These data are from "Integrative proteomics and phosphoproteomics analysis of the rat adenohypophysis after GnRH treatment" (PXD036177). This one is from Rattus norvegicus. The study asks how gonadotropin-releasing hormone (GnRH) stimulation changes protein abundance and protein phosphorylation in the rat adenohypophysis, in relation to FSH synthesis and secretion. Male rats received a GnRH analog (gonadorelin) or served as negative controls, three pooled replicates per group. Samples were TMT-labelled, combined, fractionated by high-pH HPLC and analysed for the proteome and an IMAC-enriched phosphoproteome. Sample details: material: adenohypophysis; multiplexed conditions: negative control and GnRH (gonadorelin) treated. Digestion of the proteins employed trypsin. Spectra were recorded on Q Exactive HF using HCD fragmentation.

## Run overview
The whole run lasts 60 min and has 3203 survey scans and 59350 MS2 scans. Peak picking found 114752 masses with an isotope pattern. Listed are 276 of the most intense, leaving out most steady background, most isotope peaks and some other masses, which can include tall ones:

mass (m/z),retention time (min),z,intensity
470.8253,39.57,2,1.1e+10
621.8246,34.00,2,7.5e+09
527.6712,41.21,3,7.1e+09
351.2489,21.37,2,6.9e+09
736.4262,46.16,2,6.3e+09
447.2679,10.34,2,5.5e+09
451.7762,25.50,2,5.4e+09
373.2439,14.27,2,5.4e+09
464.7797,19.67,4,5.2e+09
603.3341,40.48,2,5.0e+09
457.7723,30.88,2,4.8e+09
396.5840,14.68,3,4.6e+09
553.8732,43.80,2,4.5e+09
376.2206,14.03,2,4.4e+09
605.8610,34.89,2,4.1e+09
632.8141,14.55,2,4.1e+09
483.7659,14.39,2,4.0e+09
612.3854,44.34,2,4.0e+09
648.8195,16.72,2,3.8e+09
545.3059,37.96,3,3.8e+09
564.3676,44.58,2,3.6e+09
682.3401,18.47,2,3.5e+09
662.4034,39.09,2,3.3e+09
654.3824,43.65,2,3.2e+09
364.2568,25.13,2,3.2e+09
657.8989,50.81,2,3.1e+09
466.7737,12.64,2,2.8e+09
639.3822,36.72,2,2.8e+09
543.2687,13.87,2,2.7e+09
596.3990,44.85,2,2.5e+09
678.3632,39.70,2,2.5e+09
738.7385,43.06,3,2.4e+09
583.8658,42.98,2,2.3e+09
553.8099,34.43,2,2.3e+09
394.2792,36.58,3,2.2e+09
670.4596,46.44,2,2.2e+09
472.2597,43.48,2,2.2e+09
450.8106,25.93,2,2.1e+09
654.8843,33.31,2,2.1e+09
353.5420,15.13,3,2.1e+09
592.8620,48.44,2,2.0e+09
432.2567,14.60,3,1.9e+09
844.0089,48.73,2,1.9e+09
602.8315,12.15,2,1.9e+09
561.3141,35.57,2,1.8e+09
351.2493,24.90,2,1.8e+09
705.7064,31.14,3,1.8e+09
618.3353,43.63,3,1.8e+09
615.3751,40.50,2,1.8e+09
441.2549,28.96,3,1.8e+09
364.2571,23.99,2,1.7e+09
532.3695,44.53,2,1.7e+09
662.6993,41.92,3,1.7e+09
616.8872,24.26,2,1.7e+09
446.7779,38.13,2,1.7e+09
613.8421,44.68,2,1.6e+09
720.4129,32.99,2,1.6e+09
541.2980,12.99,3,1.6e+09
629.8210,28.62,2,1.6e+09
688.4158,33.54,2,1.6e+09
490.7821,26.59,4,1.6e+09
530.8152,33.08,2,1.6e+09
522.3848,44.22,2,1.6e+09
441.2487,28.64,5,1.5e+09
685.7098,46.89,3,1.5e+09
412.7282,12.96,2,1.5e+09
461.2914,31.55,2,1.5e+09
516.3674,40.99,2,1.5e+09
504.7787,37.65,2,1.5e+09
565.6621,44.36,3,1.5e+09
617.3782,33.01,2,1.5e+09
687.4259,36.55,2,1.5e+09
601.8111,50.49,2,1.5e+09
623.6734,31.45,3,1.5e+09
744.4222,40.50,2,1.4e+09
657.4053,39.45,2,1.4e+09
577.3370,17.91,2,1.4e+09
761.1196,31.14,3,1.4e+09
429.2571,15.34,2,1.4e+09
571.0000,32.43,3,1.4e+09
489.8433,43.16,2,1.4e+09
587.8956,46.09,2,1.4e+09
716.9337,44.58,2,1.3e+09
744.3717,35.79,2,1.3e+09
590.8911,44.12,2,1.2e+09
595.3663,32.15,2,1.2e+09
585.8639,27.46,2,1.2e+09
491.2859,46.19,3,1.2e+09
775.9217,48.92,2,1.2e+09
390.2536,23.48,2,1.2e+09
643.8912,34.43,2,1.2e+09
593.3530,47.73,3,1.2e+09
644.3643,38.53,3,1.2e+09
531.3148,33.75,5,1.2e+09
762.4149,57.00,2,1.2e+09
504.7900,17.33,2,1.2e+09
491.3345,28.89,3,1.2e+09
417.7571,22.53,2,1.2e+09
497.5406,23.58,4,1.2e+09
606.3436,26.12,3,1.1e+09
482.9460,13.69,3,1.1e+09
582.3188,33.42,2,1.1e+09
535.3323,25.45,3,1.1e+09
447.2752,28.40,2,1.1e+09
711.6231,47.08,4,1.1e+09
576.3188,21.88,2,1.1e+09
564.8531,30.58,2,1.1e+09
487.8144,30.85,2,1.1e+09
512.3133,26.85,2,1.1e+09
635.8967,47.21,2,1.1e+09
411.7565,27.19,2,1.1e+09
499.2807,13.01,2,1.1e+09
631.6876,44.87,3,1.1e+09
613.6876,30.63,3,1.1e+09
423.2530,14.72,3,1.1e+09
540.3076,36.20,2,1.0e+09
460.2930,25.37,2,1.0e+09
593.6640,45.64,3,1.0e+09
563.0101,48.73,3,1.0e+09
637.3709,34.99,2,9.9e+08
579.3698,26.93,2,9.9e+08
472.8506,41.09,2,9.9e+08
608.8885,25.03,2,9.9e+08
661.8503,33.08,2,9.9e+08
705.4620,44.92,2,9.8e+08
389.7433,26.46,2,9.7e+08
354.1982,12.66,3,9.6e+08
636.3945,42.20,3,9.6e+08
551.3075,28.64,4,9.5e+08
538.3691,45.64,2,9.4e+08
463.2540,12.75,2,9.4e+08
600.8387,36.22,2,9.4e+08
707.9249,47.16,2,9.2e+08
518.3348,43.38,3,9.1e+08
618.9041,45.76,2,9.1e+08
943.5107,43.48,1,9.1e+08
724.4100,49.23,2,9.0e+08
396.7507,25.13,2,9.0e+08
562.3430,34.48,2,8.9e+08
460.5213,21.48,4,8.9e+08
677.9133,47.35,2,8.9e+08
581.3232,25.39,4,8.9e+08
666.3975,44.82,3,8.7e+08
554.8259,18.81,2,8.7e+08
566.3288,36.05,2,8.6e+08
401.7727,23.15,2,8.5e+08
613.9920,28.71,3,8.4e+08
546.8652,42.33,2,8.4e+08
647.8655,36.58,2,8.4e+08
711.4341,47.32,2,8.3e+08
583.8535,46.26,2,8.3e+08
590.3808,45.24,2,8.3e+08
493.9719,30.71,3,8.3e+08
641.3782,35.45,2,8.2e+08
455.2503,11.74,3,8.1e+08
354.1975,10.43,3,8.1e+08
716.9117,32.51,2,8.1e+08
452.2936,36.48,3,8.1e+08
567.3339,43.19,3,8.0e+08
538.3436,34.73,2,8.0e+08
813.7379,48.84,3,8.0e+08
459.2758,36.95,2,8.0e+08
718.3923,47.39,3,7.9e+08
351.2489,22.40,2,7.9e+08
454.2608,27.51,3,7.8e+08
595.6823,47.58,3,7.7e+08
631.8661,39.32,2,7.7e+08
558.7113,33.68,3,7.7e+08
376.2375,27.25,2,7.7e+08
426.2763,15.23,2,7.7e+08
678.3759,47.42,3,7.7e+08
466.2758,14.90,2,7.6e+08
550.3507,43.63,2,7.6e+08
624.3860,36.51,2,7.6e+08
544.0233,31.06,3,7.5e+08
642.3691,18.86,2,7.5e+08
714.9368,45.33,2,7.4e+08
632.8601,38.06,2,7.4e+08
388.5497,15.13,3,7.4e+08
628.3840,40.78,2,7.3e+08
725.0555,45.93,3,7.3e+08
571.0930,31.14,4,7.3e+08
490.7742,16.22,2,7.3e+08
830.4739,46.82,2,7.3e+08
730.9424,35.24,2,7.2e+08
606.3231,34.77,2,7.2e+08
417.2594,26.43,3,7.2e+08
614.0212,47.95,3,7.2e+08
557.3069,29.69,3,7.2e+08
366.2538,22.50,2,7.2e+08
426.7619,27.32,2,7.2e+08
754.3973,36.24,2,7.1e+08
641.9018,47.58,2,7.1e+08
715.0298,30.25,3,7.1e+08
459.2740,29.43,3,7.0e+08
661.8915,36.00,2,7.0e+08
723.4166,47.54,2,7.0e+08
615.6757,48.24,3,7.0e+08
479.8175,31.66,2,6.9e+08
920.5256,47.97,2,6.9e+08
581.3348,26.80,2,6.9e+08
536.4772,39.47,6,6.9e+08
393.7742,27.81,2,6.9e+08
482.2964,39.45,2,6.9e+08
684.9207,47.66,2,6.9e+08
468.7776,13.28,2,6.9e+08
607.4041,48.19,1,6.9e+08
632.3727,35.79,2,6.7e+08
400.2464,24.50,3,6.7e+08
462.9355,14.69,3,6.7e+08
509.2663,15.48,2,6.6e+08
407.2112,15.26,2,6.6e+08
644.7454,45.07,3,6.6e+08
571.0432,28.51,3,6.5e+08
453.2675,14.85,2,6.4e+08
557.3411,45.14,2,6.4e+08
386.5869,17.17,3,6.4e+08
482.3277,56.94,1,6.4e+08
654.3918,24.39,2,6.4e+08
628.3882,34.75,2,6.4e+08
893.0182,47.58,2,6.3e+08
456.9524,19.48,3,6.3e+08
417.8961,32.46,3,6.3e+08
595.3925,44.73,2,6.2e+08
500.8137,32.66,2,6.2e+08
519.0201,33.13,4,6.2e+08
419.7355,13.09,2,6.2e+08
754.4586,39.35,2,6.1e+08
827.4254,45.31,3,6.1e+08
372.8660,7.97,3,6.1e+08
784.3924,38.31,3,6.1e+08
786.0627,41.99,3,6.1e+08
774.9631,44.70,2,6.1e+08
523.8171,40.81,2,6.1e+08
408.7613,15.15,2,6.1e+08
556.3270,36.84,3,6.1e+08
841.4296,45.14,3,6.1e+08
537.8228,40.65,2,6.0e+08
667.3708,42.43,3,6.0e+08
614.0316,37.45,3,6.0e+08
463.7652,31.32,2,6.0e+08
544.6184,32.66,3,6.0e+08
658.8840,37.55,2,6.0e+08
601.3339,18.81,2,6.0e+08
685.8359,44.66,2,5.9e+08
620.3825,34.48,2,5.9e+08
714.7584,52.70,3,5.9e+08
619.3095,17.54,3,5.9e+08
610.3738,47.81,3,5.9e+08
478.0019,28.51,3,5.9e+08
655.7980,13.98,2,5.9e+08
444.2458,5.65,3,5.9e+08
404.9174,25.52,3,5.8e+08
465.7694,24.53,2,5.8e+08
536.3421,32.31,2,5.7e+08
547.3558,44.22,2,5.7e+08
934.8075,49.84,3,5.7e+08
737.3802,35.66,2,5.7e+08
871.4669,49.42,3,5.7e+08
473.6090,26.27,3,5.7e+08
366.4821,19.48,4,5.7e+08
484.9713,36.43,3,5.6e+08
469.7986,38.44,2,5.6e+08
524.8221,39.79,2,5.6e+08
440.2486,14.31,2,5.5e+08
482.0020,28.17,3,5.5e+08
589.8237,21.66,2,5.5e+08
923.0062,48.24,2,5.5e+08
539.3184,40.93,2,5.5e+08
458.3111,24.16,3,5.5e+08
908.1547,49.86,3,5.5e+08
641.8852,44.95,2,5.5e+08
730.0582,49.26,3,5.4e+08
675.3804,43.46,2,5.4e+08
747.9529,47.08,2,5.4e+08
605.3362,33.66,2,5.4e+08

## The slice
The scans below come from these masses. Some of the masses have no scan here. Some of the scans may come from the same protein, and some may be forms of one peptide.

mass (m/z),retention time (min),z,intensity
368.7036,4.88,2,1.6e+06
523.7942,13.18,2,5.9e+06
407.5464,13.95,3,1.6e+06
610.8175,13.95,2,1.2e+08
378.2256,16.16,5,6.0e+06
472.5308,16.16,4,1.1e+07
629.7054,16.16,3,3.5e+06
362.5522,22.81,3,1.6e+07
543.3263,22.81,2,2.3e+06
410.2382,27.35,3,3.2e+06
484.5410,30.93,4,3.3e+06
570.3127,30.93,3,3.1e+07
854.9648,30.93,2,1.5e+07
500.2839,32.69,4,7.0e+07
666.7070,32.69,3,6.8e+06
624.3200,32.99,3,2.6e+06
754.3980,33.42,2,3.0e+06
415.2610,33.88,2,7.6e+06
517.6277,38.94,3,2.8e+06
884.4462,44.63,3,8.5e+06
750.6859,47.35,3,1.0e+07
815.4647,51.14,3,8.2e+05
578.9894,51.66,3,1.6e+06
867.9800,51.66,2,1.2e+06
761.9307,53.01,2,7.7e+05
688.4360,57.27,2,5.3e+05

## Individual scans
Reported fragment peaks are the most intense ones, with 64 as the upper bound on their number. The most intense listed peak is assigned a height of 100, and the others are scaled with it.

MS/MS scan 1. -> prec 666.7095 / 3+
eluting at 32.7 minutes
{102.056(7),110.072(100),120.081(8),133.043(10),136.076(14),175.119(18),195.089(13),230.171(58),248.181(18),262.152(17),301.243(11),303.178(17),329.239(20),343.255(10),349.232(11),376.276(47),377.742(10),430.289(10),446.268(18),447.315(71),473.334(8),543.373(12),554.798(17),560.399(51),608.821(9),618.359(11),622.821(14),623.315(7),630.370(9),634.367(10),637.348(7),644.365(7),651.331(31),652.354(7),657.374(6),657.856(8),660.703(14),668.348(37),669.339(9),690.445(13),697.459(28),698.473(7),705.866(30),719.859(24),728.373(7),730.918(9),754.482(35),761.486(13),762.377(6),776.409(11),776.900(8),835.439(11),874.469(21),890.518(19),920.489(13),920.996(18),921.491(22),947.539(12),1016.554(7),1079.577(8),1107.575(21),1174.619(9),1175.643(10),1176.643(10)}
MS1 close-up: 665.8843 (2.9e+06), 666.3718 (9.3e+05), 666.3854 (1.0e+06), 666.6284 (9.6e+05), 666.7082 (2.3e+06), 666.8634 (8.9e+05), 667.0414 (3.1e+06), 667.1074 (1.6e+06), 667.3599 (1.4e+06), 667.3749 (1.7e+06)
Suggested sequence: [TMT6plex]-VTIFAEGC[Carbamidomethyl]HGHLAK[TMT6plex]
Match confidence: 0.99
Protein: Electron transfer flavoprotein-ubiquinone oxidoreductase, mitochondrial (Etfdh, Q6UPE1)
Matched peaks: E immonium (102.056); H immonium (110.072); F immonium (120.081); C(cam) immonium (133.043); internal HG (195.089); intact tag (230.171); a1 (301.243); b1 (329.239); y4++ (349.232); y1 (376.276); y5++ (377.742); b2 (430.289); y6++ (446.268); y2 (447.315); b3 (543.373); y8++ (554.798); y3 (560.399); b9++ (622.821); b10++ (651.331); parent-H2O+++ (660.703); b4 (690.445); y4 (697.459); b11++ (719.859); y11++ (728.373); y5 (754.482); b5 (761.486); b12++ (776.409); y13++ (835.439); b6 (890.518); b7 (947.539); a8 (1079.577); b8 (1107.575)

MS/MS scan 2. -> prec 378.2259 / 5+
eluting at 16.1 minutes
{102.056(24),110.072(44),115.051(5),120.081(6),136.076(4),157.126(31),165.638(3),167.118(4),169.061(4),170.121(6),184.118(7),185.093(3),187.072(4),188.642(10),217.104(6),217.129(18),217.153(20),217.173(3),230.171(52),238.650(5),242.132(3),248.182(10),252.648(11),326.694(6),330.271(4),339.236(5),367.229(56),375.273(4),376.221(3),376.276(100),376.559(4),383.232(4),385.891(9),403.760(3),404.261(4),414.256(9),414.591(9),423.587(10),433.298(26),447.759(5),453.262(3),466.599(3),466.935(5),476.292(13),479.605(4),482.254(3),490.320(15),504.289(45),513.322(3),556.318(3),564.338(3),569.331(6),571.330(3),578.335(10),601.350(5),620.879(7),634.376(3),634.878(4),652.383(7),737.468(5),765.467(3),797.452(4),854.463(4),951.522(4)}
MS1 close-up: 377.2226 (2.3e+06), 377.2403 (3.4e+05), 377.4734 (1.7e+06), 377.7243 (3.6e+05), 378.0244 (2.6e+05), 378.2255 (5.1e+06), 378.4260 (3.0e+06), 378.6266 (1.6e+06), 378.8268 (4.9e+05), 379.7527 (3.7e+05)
Suggested sequence: [TMT6plex]-HHPSIRPTLEGGK[TMT6plex]
Match confidence: 0.99
Protein: Electron transfer flavoprotein-ubiquinone oxidoreductase, mitochondrial (Etfdh, Q6UPE1)
Matched peaks: E immonium (102.056); H immonium (110.072); internal GG (115.051); internal EG-H2O (169.061); b1++ (184.118); internal PS (185.093); internal EG (187.072); y1++ (188.642); y2++ (217.153); intact tag (230.171); b2++ (252.648); a1 (339.236); b1 (367.229); y1 (376.276); b8+++ (385.891); b9+++ (423.587); y2 (433.298); b10+++ (466.599); b10+++ iso1 (466.935); a2 (476.292); y3 (490.320); b2 (504.289); b8-H2O++ (569.331); b8++ (578.335); y4-H2O (601.350); b9++ (634.878); internal PSIRPT (652.383)

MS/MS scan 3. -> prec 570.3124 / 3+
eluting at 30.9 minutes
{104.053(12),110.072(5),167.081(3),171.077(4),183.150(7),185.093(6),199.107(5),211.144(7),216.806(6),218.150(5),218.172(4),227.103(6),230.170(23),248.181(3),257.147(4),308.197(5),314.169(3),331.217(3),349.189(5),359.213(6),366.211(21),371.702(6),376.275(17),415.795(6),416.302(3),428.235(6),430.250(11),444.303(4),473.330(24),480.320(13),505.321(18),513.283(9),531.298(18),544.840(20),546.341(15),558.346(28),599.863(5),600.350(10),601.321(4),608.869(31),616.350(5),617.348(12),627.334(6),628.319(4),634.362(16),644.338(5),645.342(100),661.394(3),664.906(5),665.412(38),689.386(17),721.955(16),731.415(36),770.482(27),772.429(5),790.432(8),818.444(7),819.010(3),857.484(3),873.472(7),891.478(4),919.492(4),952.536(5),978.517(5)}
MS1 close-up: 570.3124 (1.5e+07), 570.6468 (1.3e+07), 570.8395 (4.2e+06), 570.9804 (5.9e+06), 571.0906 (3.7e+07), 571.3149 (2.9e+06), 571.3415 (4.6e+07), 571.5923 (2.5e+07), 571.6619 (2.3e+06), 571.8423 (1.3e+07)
Suggested sequence: [TMT6plex]-TLNMTTSPEEK[TMT6plex]
Match confidence: 0.99
Protein: GMP synthase [glutamine-hydrolyzing] (Gmps, Q4V7C6)
Matched peaks: M immonium (104.053); intact tag (230.170); b1 (331.217); y4++ (366.211); y1 (376.275); a2 (416.302); b2 (444.303); y2 (505.321); b3 (558.346); y3-H2O (616.350); y3 (634.362); a4 (661.394); b4 (689.386); y4 (731.415); b5-H2O (772.429); b5 (790.432); y5 (818.444); b6-H2O (873.472); b6 (891.478); y6 (919.492); b7 (978.517)

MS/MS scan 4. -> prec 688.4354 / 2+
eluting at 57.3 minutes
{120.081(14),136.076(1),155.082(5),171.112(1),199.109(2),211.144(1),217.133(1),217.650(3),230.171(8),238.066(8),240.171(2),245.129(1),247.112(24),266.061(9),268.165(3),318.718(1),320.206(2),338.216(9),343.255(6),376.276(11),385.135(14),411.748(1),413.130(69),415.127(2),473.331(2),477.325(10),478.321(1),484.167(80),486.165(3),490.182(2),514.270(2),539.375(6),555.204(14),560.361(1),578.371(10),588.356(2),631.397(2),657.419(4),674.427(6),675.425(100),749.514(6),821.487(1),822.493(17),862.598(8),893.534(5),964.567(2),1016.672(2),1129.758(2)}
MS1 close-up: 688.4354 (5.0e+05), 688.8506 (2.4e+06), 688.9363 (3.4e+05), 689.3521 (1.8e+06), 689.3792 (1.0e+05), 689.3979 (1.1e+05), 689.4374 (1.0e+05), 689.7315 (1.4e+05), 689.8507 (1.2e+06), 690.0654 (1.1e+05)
Suggested sequence: [TMT6plex]-IPVPILPGLPM
Match confidence: 0.80
Protein: Electron transfer flavoprotein-ubiquinone oxidoreductase, mitochondrial (Etfdh, Q6UPE1), if the peptide is right
Matched peaks: intact tag (230.171); y2 (247.112); b1 (343.255); y5 (514.270); b3 (539.375); b5 (749.514); b6 (862.598); b8 (1016.672); b9 (1129.758)

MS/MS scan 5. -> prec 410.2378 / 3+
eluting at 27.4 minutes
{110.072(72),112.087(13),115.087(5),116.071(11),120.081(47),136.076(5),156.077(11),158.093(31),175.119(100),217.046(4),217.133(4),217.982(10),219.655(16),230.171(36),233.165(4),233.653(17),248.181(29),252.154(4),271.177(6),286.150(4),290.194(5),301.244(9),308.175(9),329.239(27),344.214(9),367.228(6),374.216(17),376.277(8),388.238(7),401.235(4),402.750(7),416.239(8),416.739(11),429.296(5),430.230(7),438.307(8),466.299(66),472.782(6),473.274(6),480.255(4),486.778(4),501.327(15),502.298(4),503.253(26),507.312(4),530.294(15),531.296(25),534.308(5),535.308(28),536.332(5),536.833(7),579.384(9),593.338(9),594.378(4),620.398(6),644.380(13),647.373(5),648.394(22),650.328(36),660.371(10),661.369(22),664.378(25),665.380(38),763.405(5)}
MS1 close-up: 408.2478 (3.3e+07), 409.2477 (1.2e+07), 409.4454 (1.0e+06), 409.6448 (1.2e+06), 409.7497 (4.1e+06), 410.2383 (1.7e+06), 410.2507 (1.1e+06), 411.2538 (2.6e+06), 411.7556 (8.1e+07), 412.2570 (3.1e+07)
Suggested sequence: [TMT6plex]-VHLFEAQR
Match confidence: 0.99
Protein: RING-type E3 ubiquitin transferase (Rc3h2, A6JET0)
Matched peaks: H immonium (110.072); R-NH3 immonium (112.087); F immonium (120.081); y1-NH3 (158.093); y1 (175.119); intact tag (230.171); b2++ (233.653); y2-NH3 (286.150); b3++ (290.194); a1 (301.244); b1 (329.239); y3 (374.216); a2 (438.307); b2 (466.299); y4 (503.253); b3 (579.384); y5 (650.328); y6 (763.405)

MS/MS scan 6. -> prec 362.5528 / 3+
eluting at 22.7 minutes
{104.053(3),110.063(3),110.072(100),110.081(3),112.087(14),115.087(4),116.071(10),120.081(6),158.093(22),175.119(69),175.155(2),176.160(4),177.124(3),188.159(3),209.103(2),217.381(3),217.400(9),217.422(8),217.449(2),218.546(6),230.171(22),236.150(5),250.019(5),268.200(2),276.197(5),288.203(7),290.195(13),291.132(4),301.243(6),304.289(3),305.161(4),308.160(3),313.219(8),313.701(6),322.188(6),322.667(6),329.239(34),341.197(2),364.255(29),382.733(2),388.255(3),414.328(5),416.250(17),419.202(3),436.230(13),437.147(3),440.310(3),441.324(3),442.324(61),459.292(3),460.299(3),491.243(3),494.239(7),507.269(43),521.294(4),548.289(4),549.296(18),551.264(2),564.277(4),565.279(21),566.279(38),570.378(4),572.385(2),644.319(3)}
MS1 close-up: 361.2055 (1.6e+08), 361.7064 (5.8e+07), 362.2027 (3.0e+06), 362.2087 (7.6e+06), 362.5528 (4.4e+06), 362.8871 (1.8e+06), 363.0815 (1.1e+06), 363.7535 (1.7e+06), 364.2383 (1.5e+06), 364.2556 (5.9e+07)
Suggested sequence: [TMT6plex]-VLHANFR
Match confidence: 0.99
Protein: Serpin family A member 4 (Serpina4, A0ABK0LIE8)
Matched peaks: H immonium (110.072); R-NH3 immonium (112.087); F immonium (120.081); y1-NH3 (158.093); y1 (175.119); internal HA (209.103); intact tag (230.171); b3++ (290.195); a1 (301.243); y2-NH3 (305.161); y2 (322.188); y5++ (322.667); b1 (329.239); b5++ (382.733); a2 (414.328); y3-NH3 (419.202); y3 (436.230); b2 (442.324); y4 (507.269)

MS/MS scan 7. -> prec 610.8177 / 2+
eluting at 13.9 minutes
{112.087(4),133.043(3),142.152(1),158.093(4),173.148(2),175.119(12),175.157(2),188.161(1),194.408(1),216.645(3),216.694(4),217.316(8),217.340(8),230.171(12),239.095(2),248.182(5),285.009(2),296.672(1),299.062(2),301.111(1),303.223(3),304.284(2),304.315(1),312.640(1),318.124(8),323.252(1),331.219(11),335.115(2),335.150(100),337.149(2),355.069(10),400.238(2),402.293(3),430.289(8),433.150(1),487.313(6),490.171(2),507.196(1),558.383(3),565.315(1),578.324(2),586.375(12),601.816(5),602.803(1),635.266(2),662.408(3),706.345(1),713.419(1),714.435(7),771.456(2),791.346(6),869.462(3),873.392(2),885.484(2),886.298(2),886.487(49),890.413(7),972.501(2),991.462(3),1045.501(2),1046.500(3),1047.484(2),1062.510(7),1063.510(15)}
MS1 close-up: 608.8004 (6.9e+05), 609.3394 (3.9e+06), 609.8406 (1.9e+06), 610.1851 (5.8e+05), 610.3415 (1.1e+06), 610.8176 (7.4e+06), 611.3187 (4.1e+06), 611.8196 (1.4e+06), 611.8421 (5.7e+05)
Suggested sequence: [TMT6plex]-TVGVQGDC[Carbamidomethyl]R
Match confidence: 0.99
Protein: GMP synthase [glutamine-hydrolyzing] (Gmps, Q4V7C6)
Matched peaks: R-NH3 immonium (112.087); C(cam) immonium (133.043); y1-NH3 (158.093); y1 (175.119); intact tag (230.171); a1 (303.223); y2-NH3 (318.124); b1 (331.219); y2 (335.150); a2 (402.293); b2 (430.289); y3-NH3 (433.150); b3 (487.313); y4-NH3 (490.171); y4 (507.196); a4 (558.383); b4 (586.375); parent-H2O++ (601.816); y5 (635.266); b5 (714.435); b6 (771.456); y7 (791.346); b7-NH3 (869.462); y8-NH3 (873.392); b7 (886.487); y8 (890.413); b8 (1046.500)

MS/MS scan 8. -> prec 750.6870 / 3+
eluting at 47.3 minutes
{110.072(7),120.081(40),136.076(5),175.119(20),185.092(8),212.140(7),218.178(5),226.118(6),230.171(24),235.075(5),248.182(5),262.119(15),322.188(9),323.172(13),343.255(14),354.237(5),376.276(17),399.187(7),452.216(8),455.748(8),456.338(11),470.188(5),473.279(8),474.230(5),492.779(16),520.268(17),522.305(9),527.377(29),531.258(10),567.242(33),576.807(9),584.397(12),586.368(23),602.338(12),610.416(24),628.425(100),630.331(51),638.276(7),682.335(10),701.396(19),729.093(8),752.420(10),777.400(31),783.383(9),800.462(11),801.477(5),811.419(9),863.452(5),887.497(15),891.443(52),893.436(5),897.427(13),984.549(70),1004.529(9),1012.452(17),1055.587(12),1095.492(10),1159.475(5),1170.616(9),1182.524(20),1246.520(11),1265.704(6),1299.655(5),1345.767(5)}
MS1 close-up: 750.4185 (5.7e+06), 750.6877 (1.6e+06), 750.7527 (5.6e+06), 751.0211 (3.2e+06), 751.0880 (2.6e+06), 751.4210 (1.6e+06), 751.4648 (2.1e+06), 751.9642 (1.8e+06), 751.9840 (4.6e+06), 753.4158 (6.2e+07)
Suggested sequence: [TMT6plex]-EDGVFNISM[Oxidation]DNTC[Carbamidomethyl]SLFR
Match confidence: 0.99
Protein: GMP synthase [glutamine-hydrolyzing] (Gmps, Q4V7C6)
Matched peaks: F immonium (120.081); y1 (175.119); intact tag (230.171); y2 (322.188); y4 (522.305); b3 (531.258); a4 (602.338); b4 (630.331); y5 (682.335); b5 (777.400); y6 (783.383); a6 (863.452); b6 (891.443); y7 (897.427); b7 (1004.529); y8 (1012.452); y9-CH4SO (1095.492); y10-CH4SO (1182.524); y10 (1246.520)
Probable co-eluting peptide: [TMT6plex]-ILATPPQEDAPSVDIANIR (3+, m/z 750.42): b2 (456.338); b3 (527.377); y5 (586.368); b4 (628.425); y6 (701.396); y7 (800.462); y8 (887.497); y9 (984.549); y10 (1055.587); y11 (1170.616); b10 (1265.704); y12 (1299.655)

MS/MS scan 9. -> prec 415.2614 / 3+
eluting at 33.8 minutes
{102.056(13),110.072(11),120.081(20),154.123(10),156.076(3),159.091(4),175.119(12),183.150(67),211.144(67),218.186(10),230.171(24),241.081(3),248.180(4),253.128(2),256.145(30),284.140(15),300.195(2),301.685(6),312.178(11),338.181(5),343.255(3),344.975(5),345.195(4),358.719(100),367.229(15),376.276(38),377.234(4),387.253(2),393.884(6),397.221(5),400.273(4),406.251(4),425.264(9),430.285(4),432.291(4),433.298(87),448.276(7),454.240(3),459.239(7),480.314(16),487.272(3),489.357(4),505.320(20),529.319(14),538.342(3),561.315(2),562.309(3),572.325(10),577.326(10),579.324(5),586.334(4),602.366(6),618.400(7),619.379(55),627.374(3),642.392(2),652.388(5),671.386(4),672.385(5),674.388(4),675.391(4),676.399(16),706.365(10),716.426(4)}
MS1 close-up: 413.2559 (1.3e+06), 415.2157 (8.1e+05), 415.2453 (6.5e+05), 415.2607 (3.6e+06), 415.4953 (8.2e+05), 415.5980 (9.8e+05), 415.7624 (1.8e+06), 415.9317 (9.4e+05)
Suggested sequence: [TMT6plex]-AVELPEK[TMT6plex]
Match confidence: 0.35
Protein: Unconventional myosin-IXb (Myo9b, Q63358), if the peptide is right
Matched peaks: E immonium (102.056); intact tag (230.171); y3++ (301.685); y1 (376.276); b2 (400.273); y2 (505.320); b3 (529.319); y3 (602.366); b4 (642.392)

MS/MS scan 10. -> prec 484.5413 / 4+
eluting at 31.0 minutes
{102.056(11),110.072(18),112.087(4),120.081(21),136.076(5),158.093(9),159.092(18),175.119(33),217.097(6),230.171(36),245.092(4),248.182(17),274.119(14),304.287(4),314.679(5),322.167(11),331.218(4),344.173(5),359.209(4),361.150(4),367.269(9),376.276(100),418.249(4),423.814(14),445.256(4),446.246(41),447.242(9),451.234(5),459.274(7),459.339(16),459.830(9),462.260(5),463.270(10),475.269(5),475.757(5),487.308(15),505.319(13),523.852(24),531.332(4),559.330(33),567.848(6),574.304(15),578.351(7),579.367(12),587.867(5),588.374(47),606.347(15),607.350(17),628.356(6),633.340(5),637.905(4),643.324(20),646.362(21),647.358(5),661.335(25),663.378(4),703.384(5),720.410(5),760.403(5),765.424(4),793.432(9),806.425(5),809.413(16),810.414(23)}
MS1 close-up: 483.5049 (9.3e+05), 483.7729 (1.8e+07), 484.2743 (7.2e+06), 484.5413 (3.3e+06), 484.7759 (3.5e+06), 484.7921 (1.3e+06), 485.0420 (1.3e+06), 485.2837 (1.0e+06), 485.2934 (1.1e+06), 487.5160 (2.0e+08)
Suggested sequence: [TMT6plex]-ESQSVEEALK[TMT6plex]K[TMT6plex]
Match confidence: 0.99
Protein: GMP synthase [glutamine-hydrolyzing] (Gmps, Q4V7C6)
Matched peaks: E immonium (102.056); intact tag (230.171); a1 (331.218); b1 (359.209); y2++ (367.269); y1 (376.276); a2 (418.249); y3++ (423.814); b2 (446.246); y5++ (523.852); b3 (574.304); y6-H2O++ (579.367); y6++ (588.374); a4 (633.340); y7++ (637.905); b4-H2O (643.324); b4 (661.335); b5 (760.403)

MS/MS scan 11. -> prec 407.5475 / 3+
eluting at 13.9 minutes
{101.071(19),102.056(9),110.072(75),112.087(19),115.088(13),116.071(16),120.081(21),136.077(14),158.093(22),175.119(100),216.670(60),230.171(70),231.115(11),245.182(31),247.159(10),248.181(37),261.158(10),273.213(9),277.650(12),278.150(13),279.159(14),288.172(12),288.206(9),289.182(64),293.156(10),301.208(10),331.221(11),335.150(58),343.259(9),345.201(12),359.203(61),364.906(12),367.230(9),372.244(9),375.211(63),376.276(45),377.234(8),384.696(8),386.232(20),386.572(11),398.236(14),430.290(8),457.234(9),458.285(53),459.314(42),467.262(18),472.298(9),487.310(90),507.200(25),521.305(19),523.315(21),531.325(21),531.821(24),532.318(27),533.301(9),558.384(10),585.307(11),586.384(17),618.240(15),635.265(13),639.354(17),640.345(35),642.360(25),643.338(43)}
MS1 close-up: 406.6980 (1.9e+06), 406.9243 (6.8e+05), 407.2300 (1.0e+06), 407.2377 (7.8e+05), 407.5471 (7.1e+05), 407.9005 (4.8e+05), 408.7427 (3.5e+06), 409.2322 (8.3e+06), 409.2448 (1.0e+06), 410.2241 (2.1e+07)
The same neutral mass as scan 7, at another charge and at about the same time. Shared peaks include that scan's b1, b2, b3, b4, y1, y2, y4 and y5.
Suggested sequence: [TMT6plex]-TVGVQGDC[Carbamidomethyl]R
Match confidence: 0.99
Protein: GMP synthase [glutamine-hydrolyzing] (Gmps, Q4V7C6)
Matched peaks: Q immonium (101.071); R-NH3 immonium (112.087); y1-NH3 (158.093); y1 (175.119); intact tag (230.171); b1 (331.221); y2 (335.150); b2 (430.290); a3 (459.314); b3 (487.310); y4 (507.200); a4 (558.384); b4 (586.384); y5-NH3 (618.240); y5 (635.265)

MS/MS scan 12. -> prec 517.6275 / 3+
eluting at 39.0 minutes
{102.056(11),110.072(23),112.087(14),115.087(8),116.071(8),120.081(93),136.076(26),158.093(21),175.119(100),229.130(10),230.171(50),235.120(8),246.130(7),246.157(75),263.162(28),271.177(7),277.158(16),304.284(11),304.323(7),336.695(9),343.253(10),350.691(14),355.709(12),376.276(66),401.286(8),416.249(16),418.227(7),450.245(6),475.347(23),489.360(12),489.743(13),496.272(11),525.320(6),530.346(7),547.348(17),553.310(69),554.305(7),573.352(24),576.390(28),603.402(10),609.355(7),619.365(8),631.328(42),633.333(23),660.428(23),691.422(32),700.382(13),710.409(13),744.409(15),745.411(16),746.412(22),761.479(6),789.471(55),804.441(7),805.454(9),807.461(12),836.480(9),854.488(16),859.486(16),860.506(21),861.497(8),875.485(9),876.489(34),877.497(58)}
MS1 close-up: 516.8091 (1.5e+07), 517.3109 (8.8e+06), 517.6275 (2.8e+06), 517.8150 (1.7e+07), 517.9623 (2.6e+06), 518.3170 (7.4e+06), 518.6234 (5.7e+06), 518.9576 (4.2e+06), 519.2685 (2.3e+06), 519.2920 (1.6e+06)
Suggested sequence: [TMT6plex]-GQTDLPHWVLR
Match confidence: 0.99
Protein: WWC family member 3 (Wwc3, M0R8P6)
Matched peaks: H immonium (110.072); R-NH3 immonium (112.087); y1-NH3 (158.093); y1 (175.119); intact tag (230.171); y2-NH3 (271.177); y5++ (355.709); y4 (573.352); b4 (631.328); y5 (710.409); b5 (744.409); y6 (807.461)
Probable co-eluting peptide: [TMT6plex]-WHFYDTVK[TMT6plex] (3+, m/z 518.62): y1 (376.276); y2 (475.347); b2 (553.310); y3 (576.390); y4 (691.422); b3 (700.382); y5 (854.488)

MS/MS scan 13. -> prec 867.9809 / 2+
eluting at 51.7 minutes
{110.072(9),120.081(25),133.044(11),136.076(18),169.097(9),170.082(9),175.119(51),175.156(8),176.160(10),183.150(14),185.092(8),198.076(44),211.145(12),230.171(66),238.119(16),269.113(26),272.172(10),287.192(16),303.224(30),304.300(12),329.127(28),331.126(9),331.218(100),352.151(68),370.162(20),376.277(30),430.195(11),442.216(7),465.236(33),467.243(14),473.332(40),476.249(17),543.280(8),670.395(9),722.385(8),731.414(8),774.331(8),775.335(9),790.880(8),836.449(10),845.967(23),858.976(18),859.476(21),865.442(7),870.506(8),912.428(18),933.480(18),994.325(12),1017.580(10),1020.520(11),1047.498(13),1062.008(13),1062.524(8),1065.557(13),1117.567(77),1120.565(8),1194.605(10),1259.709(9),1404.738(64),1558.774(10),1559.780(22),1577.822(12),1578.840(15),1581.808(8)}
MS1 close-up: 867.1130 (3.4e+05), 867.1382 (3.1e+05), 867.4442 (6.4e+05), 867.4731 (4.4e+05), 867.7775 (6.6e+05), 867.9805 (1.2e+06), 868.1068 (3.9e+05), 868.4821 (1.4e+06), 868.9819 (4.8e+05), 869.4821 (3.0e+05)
Suggested sequence: [TMT6plex]-TPIESLFIEATER
Match confidence: 0.99
Protein: Unconventional myosin-IXb (Myo9b, Q63358)
Matched peaks: F immonium (120.081); y1 (175.119); intact tag (230.171); a1 (303.224); b1 (331.218); y4 (476.249); b4 (670.395); parent-H2O++ (858.976); parent-H2O++ iso1 (859.476); y7 (865.442); b6 (870.506); b7 (1017.580); y9 (1065.557); y10 (1194.605); b9 (1259.709); y12 (1404.738)

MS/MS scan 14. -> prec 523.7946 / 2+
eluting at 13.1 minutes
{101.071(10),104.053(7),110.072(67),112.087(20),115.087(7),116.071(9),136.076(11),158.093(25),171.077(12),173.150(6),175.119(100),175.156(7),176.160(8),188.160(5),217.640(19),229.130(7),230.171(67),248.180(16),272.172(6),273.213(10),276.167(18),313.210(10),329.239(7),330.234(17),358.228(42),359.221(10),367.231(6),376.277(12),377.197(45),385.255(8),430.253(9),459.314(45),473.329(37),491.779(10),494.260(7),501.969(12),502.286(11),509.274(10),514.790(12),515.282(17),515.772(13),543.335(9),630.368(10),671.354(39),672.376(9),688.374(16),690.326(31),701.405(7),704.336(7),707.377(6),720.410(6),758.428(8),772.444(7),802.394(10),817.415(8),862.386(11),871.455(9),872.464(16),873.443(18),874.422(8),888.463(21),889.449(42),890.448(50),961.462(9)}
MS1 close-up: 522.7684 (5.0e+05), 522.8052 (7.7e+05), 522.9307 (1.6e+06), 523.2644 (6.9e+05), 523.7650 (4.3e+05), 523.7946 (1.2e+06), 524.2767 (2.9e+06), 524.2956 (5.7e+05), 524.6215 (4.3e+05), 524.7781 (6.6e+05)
Suggested sequence: [TMT6plex]-EALSAGNR
Match confidence: 0.99
Protein: DnaJ homolog subfamily B member 14 (Dnajb14, A6HW09)
Matched peaks: R-NH3 immonium (112.087); y1-NH3 (158.093); y1 (175.119); intact tag (230.171); b2 (430.253); parent-H2O++ (514.790); parent-NH3++ (515.282); b3 (543.335); b4 (630.368); y7-NH3 (671.354); y7 (688.374); b5 (701.405); b6 (758.428); b7 (872.464)

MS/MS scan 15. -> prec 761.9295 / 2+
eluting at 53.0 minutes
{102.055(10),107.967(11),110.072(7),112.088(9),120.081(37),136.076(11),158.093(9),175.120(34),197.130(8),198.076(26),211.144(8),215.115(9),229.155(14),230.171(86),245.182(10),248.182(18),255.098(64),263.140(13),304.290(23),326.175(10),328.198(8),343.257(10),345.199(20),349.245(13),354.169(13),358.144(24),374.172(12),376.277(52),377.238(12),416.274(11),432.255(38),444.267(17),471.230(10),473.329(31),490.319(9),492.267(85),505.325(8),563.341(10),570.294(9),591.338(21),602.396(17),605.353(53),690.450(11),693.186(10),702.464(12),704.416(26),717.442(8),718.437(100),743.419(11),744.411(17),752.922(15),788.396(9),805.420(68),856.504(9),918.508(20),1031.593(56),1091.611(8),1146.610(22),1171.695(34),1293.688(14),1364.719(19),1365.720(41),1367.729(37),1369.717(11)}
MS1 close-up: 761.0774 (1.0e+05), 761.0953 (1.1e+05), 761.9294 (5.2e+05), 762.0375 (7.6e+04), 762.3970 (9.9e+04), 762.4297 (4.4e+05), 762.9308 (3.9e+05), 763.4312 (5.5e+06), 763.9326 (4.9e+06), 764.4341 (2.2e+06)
Suggested sequence: [TMT6plex]-FDLIPFESLGR
Match confidence: 0.99
Protein: WWC family member 3 (Wwc3, M0R8P6)
Matched peaks: E immonium (102.055); R-NH3 immonium (112.088); F immonium (120.081); y1-NH3 (158.093); y1 (175.120); internal IP (211.144); y2-NH3 (215.115); intact tag (230.171); y3-NH3 (328.198); a1 (349.245); internal PFE (374.172); b1 (377.238); y4 (432.255); b2 (492.267); b3 (605.353); b4 (718.437); parent-H2O++ (752.922); y7-NH3 (788.396); y7 (805.420); y8 (918.508); y9 (1031.593); b7 (1091.611); y10 (1146.610)

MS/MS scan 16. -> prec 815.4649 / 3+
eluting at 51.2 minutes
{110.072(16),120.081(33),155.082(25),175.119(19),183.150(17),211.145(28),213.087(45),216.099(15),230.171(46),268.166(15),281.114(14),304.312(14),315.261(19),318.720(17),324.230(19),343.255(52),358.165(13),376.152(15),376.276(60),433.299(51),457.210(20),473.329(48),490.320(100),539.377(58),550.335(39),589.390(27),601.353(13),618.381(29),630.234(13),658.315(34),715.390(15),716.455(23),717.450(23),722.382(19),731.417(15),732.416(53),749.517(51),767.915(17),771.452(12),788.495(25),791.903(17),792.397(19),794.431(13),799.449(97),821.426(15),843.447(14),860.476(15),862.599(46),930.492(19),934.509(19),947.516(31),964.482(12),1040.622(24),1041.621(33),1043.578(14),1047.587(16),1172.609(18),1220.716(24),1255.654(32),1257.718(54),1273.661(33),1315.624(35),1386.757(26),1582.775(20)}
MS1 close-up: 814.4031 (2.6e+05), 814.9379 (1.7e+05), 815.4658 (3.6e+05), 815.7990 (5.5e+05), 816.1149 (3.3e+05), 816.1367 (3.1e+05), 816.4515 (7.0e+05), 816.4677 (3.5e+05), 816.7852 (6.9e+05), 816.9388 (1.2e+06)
Suggested sequence: [TMT6plex]-IPVPILPGLPMNNHGN[Deamidated]YIVR
Match confidence: 0.85
Protein: Electron transfer flavoprotein-ubiquinone oxidoreductase, mitochondrial (Etfdh, Q6UPE1)
Matched peaks: H immonium (110.072); y1 (175.119); intact tag (230.171); internal LPG (268.166); a1 (315.261); internal PIL (324.230); b1 (343.255); b3 (539.377); y4 (550.335); y11++ (658.315); y6 (722.382); b5 (749.517); y14++ (791.903); b6 (862.599); y11 (1315.624); y14 (1582.775)

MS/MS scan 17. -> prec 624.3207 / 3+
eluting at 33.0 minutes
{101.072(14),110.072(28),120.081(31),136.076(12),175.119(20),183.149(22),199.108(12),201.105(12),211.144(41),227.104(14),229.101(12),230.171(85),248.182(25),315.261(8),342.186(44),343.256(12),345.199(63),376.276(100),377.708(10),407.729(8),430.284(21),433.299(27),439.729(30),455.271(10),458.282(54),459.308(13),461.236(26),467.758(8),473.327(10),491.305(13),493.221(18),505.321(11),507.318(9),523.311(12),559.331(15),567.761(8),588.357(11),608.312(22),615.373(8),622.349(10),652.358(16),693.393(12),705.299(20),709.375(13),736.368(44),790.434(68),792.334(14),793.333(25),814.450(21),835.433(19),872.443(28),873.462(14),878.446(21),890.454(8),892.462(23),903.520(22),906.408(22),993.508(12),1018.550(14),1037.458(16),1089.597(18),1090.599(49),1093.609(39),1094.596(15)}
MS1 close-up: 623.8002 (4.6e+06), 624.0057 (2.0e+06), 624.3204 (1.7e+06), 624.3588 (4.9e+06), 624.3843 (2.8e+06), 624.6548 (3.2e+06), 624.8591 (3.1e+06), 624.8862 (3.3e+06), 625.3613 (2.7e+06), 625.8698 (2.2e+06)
Suggested sequence: [TMT6plex]-AC[Carbamidomethyl]FQVGTPEEM[Oxidation]K[TMT6plex]
Match confidence: 0.99
Protein: Nucleoporin 214 (Nup214, D4ACK1)
Matched peaks: Q immonium (101.072); F immonium (120.081); intact tag (230.171); y1 (376.276); y5-CH4SO++ (407.729); y5++ (439.729); b2 (461.236); y2 (523.311); y3-CH4SO (588.357); b3 (608.312); y3 (652.358); b4 (736.368); y5-CH4SO (814.450); b5 (835.433); y5 (878.446); b6 (892.462); b7 (993.508)

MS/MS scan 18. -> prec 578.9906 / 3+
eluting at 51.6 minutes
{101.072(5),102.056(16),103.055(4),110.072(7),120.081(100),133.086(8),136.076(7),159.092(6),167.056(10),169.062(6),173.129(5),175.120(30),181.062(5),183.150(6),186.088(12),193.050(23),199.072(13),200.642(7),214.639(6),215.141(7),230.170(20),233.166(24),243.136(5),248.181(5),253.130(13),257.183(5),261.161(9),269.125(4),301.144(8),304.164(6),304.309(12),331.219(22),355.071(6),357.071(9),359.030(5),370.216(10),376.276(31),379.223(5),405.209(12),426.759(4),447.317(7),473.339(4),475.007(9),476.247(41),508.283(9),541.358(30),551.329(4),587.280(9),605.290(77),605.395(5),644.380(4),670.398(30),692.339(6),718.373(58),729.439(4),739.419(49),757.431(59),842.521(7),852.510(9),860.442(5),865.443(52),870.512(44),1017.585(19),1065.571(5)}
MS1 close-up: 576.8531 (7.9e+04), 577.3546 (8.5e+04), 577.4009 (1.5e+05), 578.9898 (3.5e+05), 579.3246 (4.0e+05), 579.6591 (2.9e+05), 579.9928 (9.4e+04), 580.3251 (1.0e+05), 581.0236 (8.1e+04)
Same neutral mass as scan 13, in a different charge state and at about the same time. Shared peaks include scan 13's b1, b4, b6, b7, y1, y4, y7 and y9.
Suggested sequence: [TMT6plex]-TPIESLFIEATER
Match confidence: 0.99
Protein: Unconventional myosin-IXb (Myo9b, Q63358)
Matched peaks: E immonium (102.056); F immonium (120.081); y1 (175.120); internal IE-CO (215.141); intact tag (230.170); internal LF-CO (233.166); internal IE (243.136); internal LF (261.161); y2 (304.164); b1 (331.219); y3 (405.209); y4 (476.247); b3 (541.358); y5-H2O (587.280); y5 (605.290); b4 (670.398); y6 (718.373); a5 (729.439); b5-H2O (739.419); b5 (757.431); a6 (842.521); b6-H2O (852.510); y7 (865.443); b6 (870.512); b7 (1017.585); y9 (1065.571)

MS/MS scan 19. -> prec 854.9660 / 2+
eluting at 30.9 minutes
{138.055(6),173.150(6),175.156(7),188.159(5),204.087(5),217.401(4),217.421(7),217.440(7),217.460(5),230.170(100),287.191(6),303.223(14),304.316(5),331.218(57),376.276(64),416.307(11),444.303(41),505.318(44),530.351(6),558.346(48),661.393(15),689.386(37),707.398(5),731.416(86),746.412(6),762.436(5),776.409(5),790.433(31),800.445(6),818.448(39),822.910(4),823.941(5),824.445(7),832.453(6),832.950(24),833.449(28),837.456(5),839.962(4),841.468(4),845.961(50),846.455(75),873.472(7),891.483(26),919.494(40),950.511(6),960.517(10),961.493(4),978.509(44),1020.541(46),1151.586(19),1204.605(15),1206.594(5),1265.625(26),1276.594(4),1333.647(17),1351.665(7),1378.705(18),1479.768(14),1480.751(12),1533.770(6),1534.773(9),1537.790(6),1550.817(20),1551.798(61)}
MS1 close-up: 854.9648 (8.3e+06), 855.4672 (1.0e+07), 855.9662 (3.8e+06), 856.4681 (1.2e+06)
Same neutral mass as scan 3, in a different charge state and at about the same time. Recurring here: scan 3's b5, b6, b7, y1, y2, y4, y5 and y6.
Suggested sequence: [TMT6plex]-TLNMTTSPEEK[TMT6plex]
Match confidence: 0.99
Protein: GMP synthase [glutamine-hydrolyzing] (Gmps, Q4V7C6)
Matched peaks: intact tag (230.170); a1 (303.223); b1 (331.218); y1 (376.276); a2 (416.307); b2 (444.303); y2 (505.318); a3 (530.351); b3 (558.346); a4 (661.393); b4 (689.386); y4 (731.416); a5 (762.436); b5 (790.433); y5 (818.448); parent-H2O++ (845.961); parent-NH3++ (846.455); b6-H2O (873.472); b6 (891.483); y6 (919.494); b7-NH3 (961.493); b7 (978.509); y7 (1020.541); y8 (1151.586); b9 (1204.605); y9 (1265.625); b10 (1333.647); y10 (1378.705)

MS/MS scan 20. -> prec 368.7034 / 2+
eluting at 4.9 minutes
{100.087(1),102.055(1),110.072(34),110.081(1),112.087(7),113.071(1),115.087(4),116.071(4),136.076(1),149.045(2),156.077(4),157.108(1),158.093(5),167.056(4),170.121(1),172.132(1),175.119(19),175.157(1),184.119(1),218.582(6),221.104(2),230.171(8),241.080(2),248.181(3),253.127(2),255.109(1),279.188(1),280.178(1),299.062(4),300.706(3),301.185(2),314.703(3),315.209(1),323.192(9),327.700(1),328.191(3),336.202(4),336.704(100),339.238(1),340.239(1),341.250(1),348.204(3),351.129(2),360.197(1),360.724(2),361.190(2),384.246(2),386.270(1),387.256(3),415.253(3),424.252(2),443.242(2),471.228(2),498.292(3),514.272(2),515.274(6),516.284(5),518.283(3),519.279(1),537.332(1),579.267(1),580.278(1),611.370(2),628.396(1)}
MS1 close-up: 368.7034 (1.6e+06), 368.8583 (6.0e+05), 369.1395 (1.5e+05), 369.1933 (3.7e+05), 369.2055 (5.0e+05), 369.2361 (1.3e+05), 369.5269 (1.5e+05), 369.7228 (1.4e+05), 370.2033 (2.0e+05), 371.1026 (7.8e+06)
Suggested sequence: unassigned

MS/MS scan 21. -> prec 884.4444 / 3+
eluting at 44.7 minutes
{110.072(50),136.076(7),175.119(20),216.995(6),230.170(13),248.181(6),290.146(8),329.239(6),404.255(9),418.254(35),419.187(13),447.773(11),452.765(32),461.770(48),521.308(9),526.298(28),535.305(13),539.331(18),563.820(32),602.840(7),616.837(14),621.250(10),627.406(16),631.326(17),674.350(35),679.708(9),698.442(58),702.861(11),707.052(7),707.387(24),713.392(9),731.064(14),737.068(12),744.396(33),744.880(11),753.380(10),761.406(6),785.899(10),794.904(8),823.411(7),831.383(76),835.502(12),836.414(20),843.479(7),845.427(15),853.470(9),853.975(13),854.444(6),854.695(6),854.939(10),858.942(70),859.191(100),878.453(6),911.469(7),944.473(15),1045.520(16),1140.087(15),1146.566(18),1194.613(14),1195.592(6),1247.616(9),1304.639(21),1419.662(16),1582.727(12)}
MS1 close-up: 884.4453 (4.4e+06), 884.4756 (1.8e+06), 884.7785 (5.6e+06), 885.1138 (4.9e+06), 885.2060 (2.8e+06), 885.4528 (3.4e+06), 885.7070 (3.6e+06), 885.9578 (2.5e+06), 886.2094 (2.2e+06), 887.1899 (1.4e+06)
Suggested sequence: [TMT6plex]-VINAAHSFYN[Deamidated]GTTTLPISDEDR
Match confidence: 0.99
Protein: GMP synthase [glutamine-hydrolyzing] (Gmps, Q4V7C6)
Matched peaks: H immonium (110.072); Y immonium (136.076); y1 (175.119); intact tag (230.170); y2 (290.146); b1 (329.239); b6++ (418.254); y3 (419.187); b7-H2O++ (452.765); b7++ (461.770); b8-H2O++ (526.298); b8++ (535.305); b9++ (616.837); y5 (621.250); b4 (627.406); b10++ (674.350); b5 (698.442); b11++ (702.861); b12++ (753.380); b13-H2O++ (794.904); y7 (831.383); b6 (835.502); b14-H2O++ (845.427); y8 (944.473); y9 (1045.520); y10 (1146.566); y11 (1247.616); y12 (1304.639); y13 (1419.662); y14 (1582.727)

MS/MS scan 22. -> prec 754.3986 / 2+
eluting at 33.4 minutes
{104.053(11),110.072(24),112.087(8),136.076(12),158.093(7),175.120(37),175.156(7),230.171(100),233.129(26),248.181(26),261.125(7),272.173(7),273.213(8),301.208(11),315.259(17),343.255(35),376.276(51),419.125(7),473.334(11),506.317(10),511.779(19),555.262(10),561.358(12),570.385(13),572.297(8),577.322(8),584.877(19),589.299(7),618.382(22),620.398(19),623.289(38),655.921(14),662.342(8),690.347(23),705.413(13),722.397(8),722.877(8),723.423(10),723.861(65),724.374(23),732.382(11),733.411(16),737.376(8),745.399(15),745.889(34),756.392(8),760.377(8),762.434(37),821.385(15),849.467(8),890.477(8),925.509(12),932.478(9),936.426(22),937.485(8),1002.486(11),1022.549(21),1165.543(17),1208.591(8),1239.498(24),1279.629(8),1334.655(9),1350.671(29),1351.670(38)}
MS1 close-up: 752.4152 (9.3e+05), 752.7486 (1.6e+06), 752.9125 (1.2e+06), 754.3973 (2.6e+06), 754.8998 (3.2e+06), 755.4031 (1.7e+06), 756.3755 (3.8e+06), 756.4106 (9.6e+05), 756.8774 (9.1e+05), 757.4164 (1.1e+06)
Suggested sequence: [TMT6plex]-LYNQTSPWNR
Match confidence: 0.99
Protein: Nucleoporin 214 (Nup214, D4ACK1)
Matched peaks: R-NH3 immonium (112.087); Y immonium (136.076); y1-NH3 (158.093); y1 (175.120); intact tag (230.171); a1 (315.259); b1 (343.255); b2 (506.317); y4-NH3 (555.262); y4 (572.297); parent-H2O++ (745.399); parent-NH3++ (745.889); y6 (760.377); b5 (849.467); y8 (1002.486); y9 (1165.543)

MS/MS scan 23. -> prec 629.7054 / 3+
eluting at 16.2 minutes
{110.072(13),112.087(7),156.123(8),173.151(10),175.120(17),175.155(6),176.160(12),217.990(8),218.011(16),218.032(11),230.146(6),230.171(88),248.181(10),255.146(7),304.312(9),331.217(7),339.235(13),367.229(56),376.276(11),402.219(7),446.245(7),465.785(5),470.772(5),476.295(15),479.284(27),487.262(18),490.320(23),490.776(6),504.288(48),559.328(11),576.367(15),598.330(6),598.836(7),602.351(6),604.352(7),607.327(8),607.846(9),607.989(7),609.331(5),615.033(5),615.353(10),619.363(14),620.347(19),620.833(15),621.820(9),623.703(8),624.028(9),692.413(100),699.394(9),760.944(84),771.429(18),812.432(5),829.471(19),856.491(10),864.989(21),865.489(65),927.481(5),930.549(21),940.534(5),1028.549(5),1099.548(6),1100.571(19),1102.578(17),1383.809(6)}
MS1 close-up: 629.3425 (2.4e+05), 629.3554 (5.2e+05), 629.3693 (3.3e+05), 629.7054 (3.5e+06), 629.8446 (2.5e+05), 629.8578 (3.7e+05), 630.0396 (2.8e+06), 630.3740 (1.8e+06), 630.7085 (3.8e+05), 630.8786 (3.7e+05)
Same neutral mass as scan 2, at another charge and at about the same time. The peaks in common include scan 2's b1, b2, y1 and y3.
Suggested sequence: [TMT6plex]-HHPSIRPTLEGGK[TMT6plex]
Match confidence: 0.99
Protein: Electron transfer flavoprotein-ubiquinone oxidoreductase, mitochondrial (Etfdh, Q6UPE1)
Matched peaks: H immonium (110.072); R-NH3 immonium (112.087); intact tag (230.171); a1 (339.235); b1 (367.229); y1 (376.276); b6-NH3++ (470.772); a2 (476.295); b6++ (479.284); y3 (490.320); b2 (504.288); y4 (619.363); parent-H2O+++ (623.703); parent-NH3+++ (624.028); y11++ (692.413); b10++ (699.394); y12++ (760.944); y7 (930.549); b6-NH3 (940.534); y11 (1383.809)

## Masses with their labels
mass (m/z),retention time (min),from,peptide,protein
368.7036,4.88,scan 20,unassigned,-
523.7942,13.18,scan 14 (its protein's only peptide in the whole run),[TMT6plex]-EALSAGNR,Dnajb14 (rests on one peptide)
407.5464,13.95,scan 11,[TMT6plex]-TVGVQGDC[Carbamidomethyl]R,Gmps
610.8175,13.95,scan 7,[TMT6plex]-TVGVQGDC[Carbamidomethyl]R,Gmps
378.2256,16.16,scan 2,[TMT6plex]-HHPSIRPTLEGGK[TMT6plex],Etfdh
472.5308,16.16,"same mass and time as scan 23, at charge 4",[TMT6plex]-HHPSIRPTLEGGK[TMT6plex],Etfdh
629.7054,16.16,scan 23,[TMT6plex]-HHPSIRPTLEGGK[TMT6plex],Etfdh
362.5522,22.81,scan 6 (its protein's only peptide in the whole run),[TMT6plex]-VLHANFR,Serpina4 (rests on one peptide)
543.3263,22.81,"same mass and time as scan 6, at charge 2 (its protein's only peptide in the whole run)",[TMT6plex]-VLHANFR,Serpina4 (rests on one peptide)
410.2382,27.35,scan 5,[TMT6plex]-VHLFEAQR,Rc3h2
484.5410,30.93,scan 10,[TMT6plex]-ESQSVEEALK[TMT6plex]K[TMT6plex],Gmps
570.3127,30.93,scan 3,[TMT6plex]-TLNMTTSPEEK[TMT6plex],Gmps
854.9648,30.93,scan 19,[TMT6plex]-TLNMTTSPEEK[TMT6plex],Gmps
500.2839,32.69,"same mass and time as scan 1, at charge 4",[TMT6plex]-VTIFAEGC[Carbamidomethyl]HGHLAK[TMT6plex],Etfdh
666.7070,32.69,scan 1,[TMT6plex]-VTIFAEGC[Carbamidomethyl]HGHLAK[TMT6plex],Etfdh
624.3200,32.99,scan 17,[TMT6plex]-AC[Carbamidomethyl]FQVGTPEEM[Oxidation]K[TMT6plex],Nup214
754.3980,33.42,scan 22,[TMT6plex]-LYNQTSPWNR,Nup214
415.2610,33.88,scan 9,[TMT6plex]-AVELPEK[TMT6plex] (only a guess),"Myo9b, if the peptide is right"
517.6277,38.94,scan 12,[TMT6plex]-GQTDLPHWVLR,Wwc3
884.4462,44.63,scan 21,[TMT6plex]-VINAAHSFYN[Deamidated]GTTTLPISDEDR,Gmps
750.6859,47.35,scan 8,[TMT6plex]-EDGVFNISM[Oxidation]DNTC[Carbamidomethyl]SLFR,Gmps
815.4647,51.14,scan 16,[TMT6plex]-IPVPILPGLPMNNHGN[Deamidated]YIVR,Etfdh
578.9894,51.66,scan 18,[TMT6plex]-TPIESLFIEATER,Myo9b
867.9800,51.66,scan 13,[TMT6plex]-TPIESLFIEATER,Myo9b
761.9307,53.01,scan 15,[TMT6plex]-FDLIPFESLGR,Wwc3
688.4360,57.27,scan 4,[TMT6plex]-IPVPILPGLPM (uncertain),"Etfdh, if the peptide is right"

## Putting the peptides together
- Scans 1, 2, 16 and 23: 3 peptides of Electron transfer flavoprotein-ubiquinone oxidoreductase, mitochondrial (Etfdh, Q6UPE1). These scans cover residues 155-174, 240-253 and 344-356 of its 616 residues. Scan 4 may belong here too.
- Scans 3, 7, 8, 10, 11, 19 and 21: 5 peptides of GMP synthase [glutamine-hydrolyzing] (Gmps, Q4V7C6). These scans cover residues 125-141, 279-289, 296-317, 326-336 and 516-524 of its 693 residues.
- Scans 12 and 15: 2 peptides of WWC family member 3 (Wwc3, M0R8P6). These scans cover residues 703-713 and 1292-1302 of its 1380 residues.
- Scans 17 and 22: 2 peptides of Nucleoporin 214 (Nup214, D4ACK1). These scans cover residues 723-734 and 883-892 of its 2143 residues.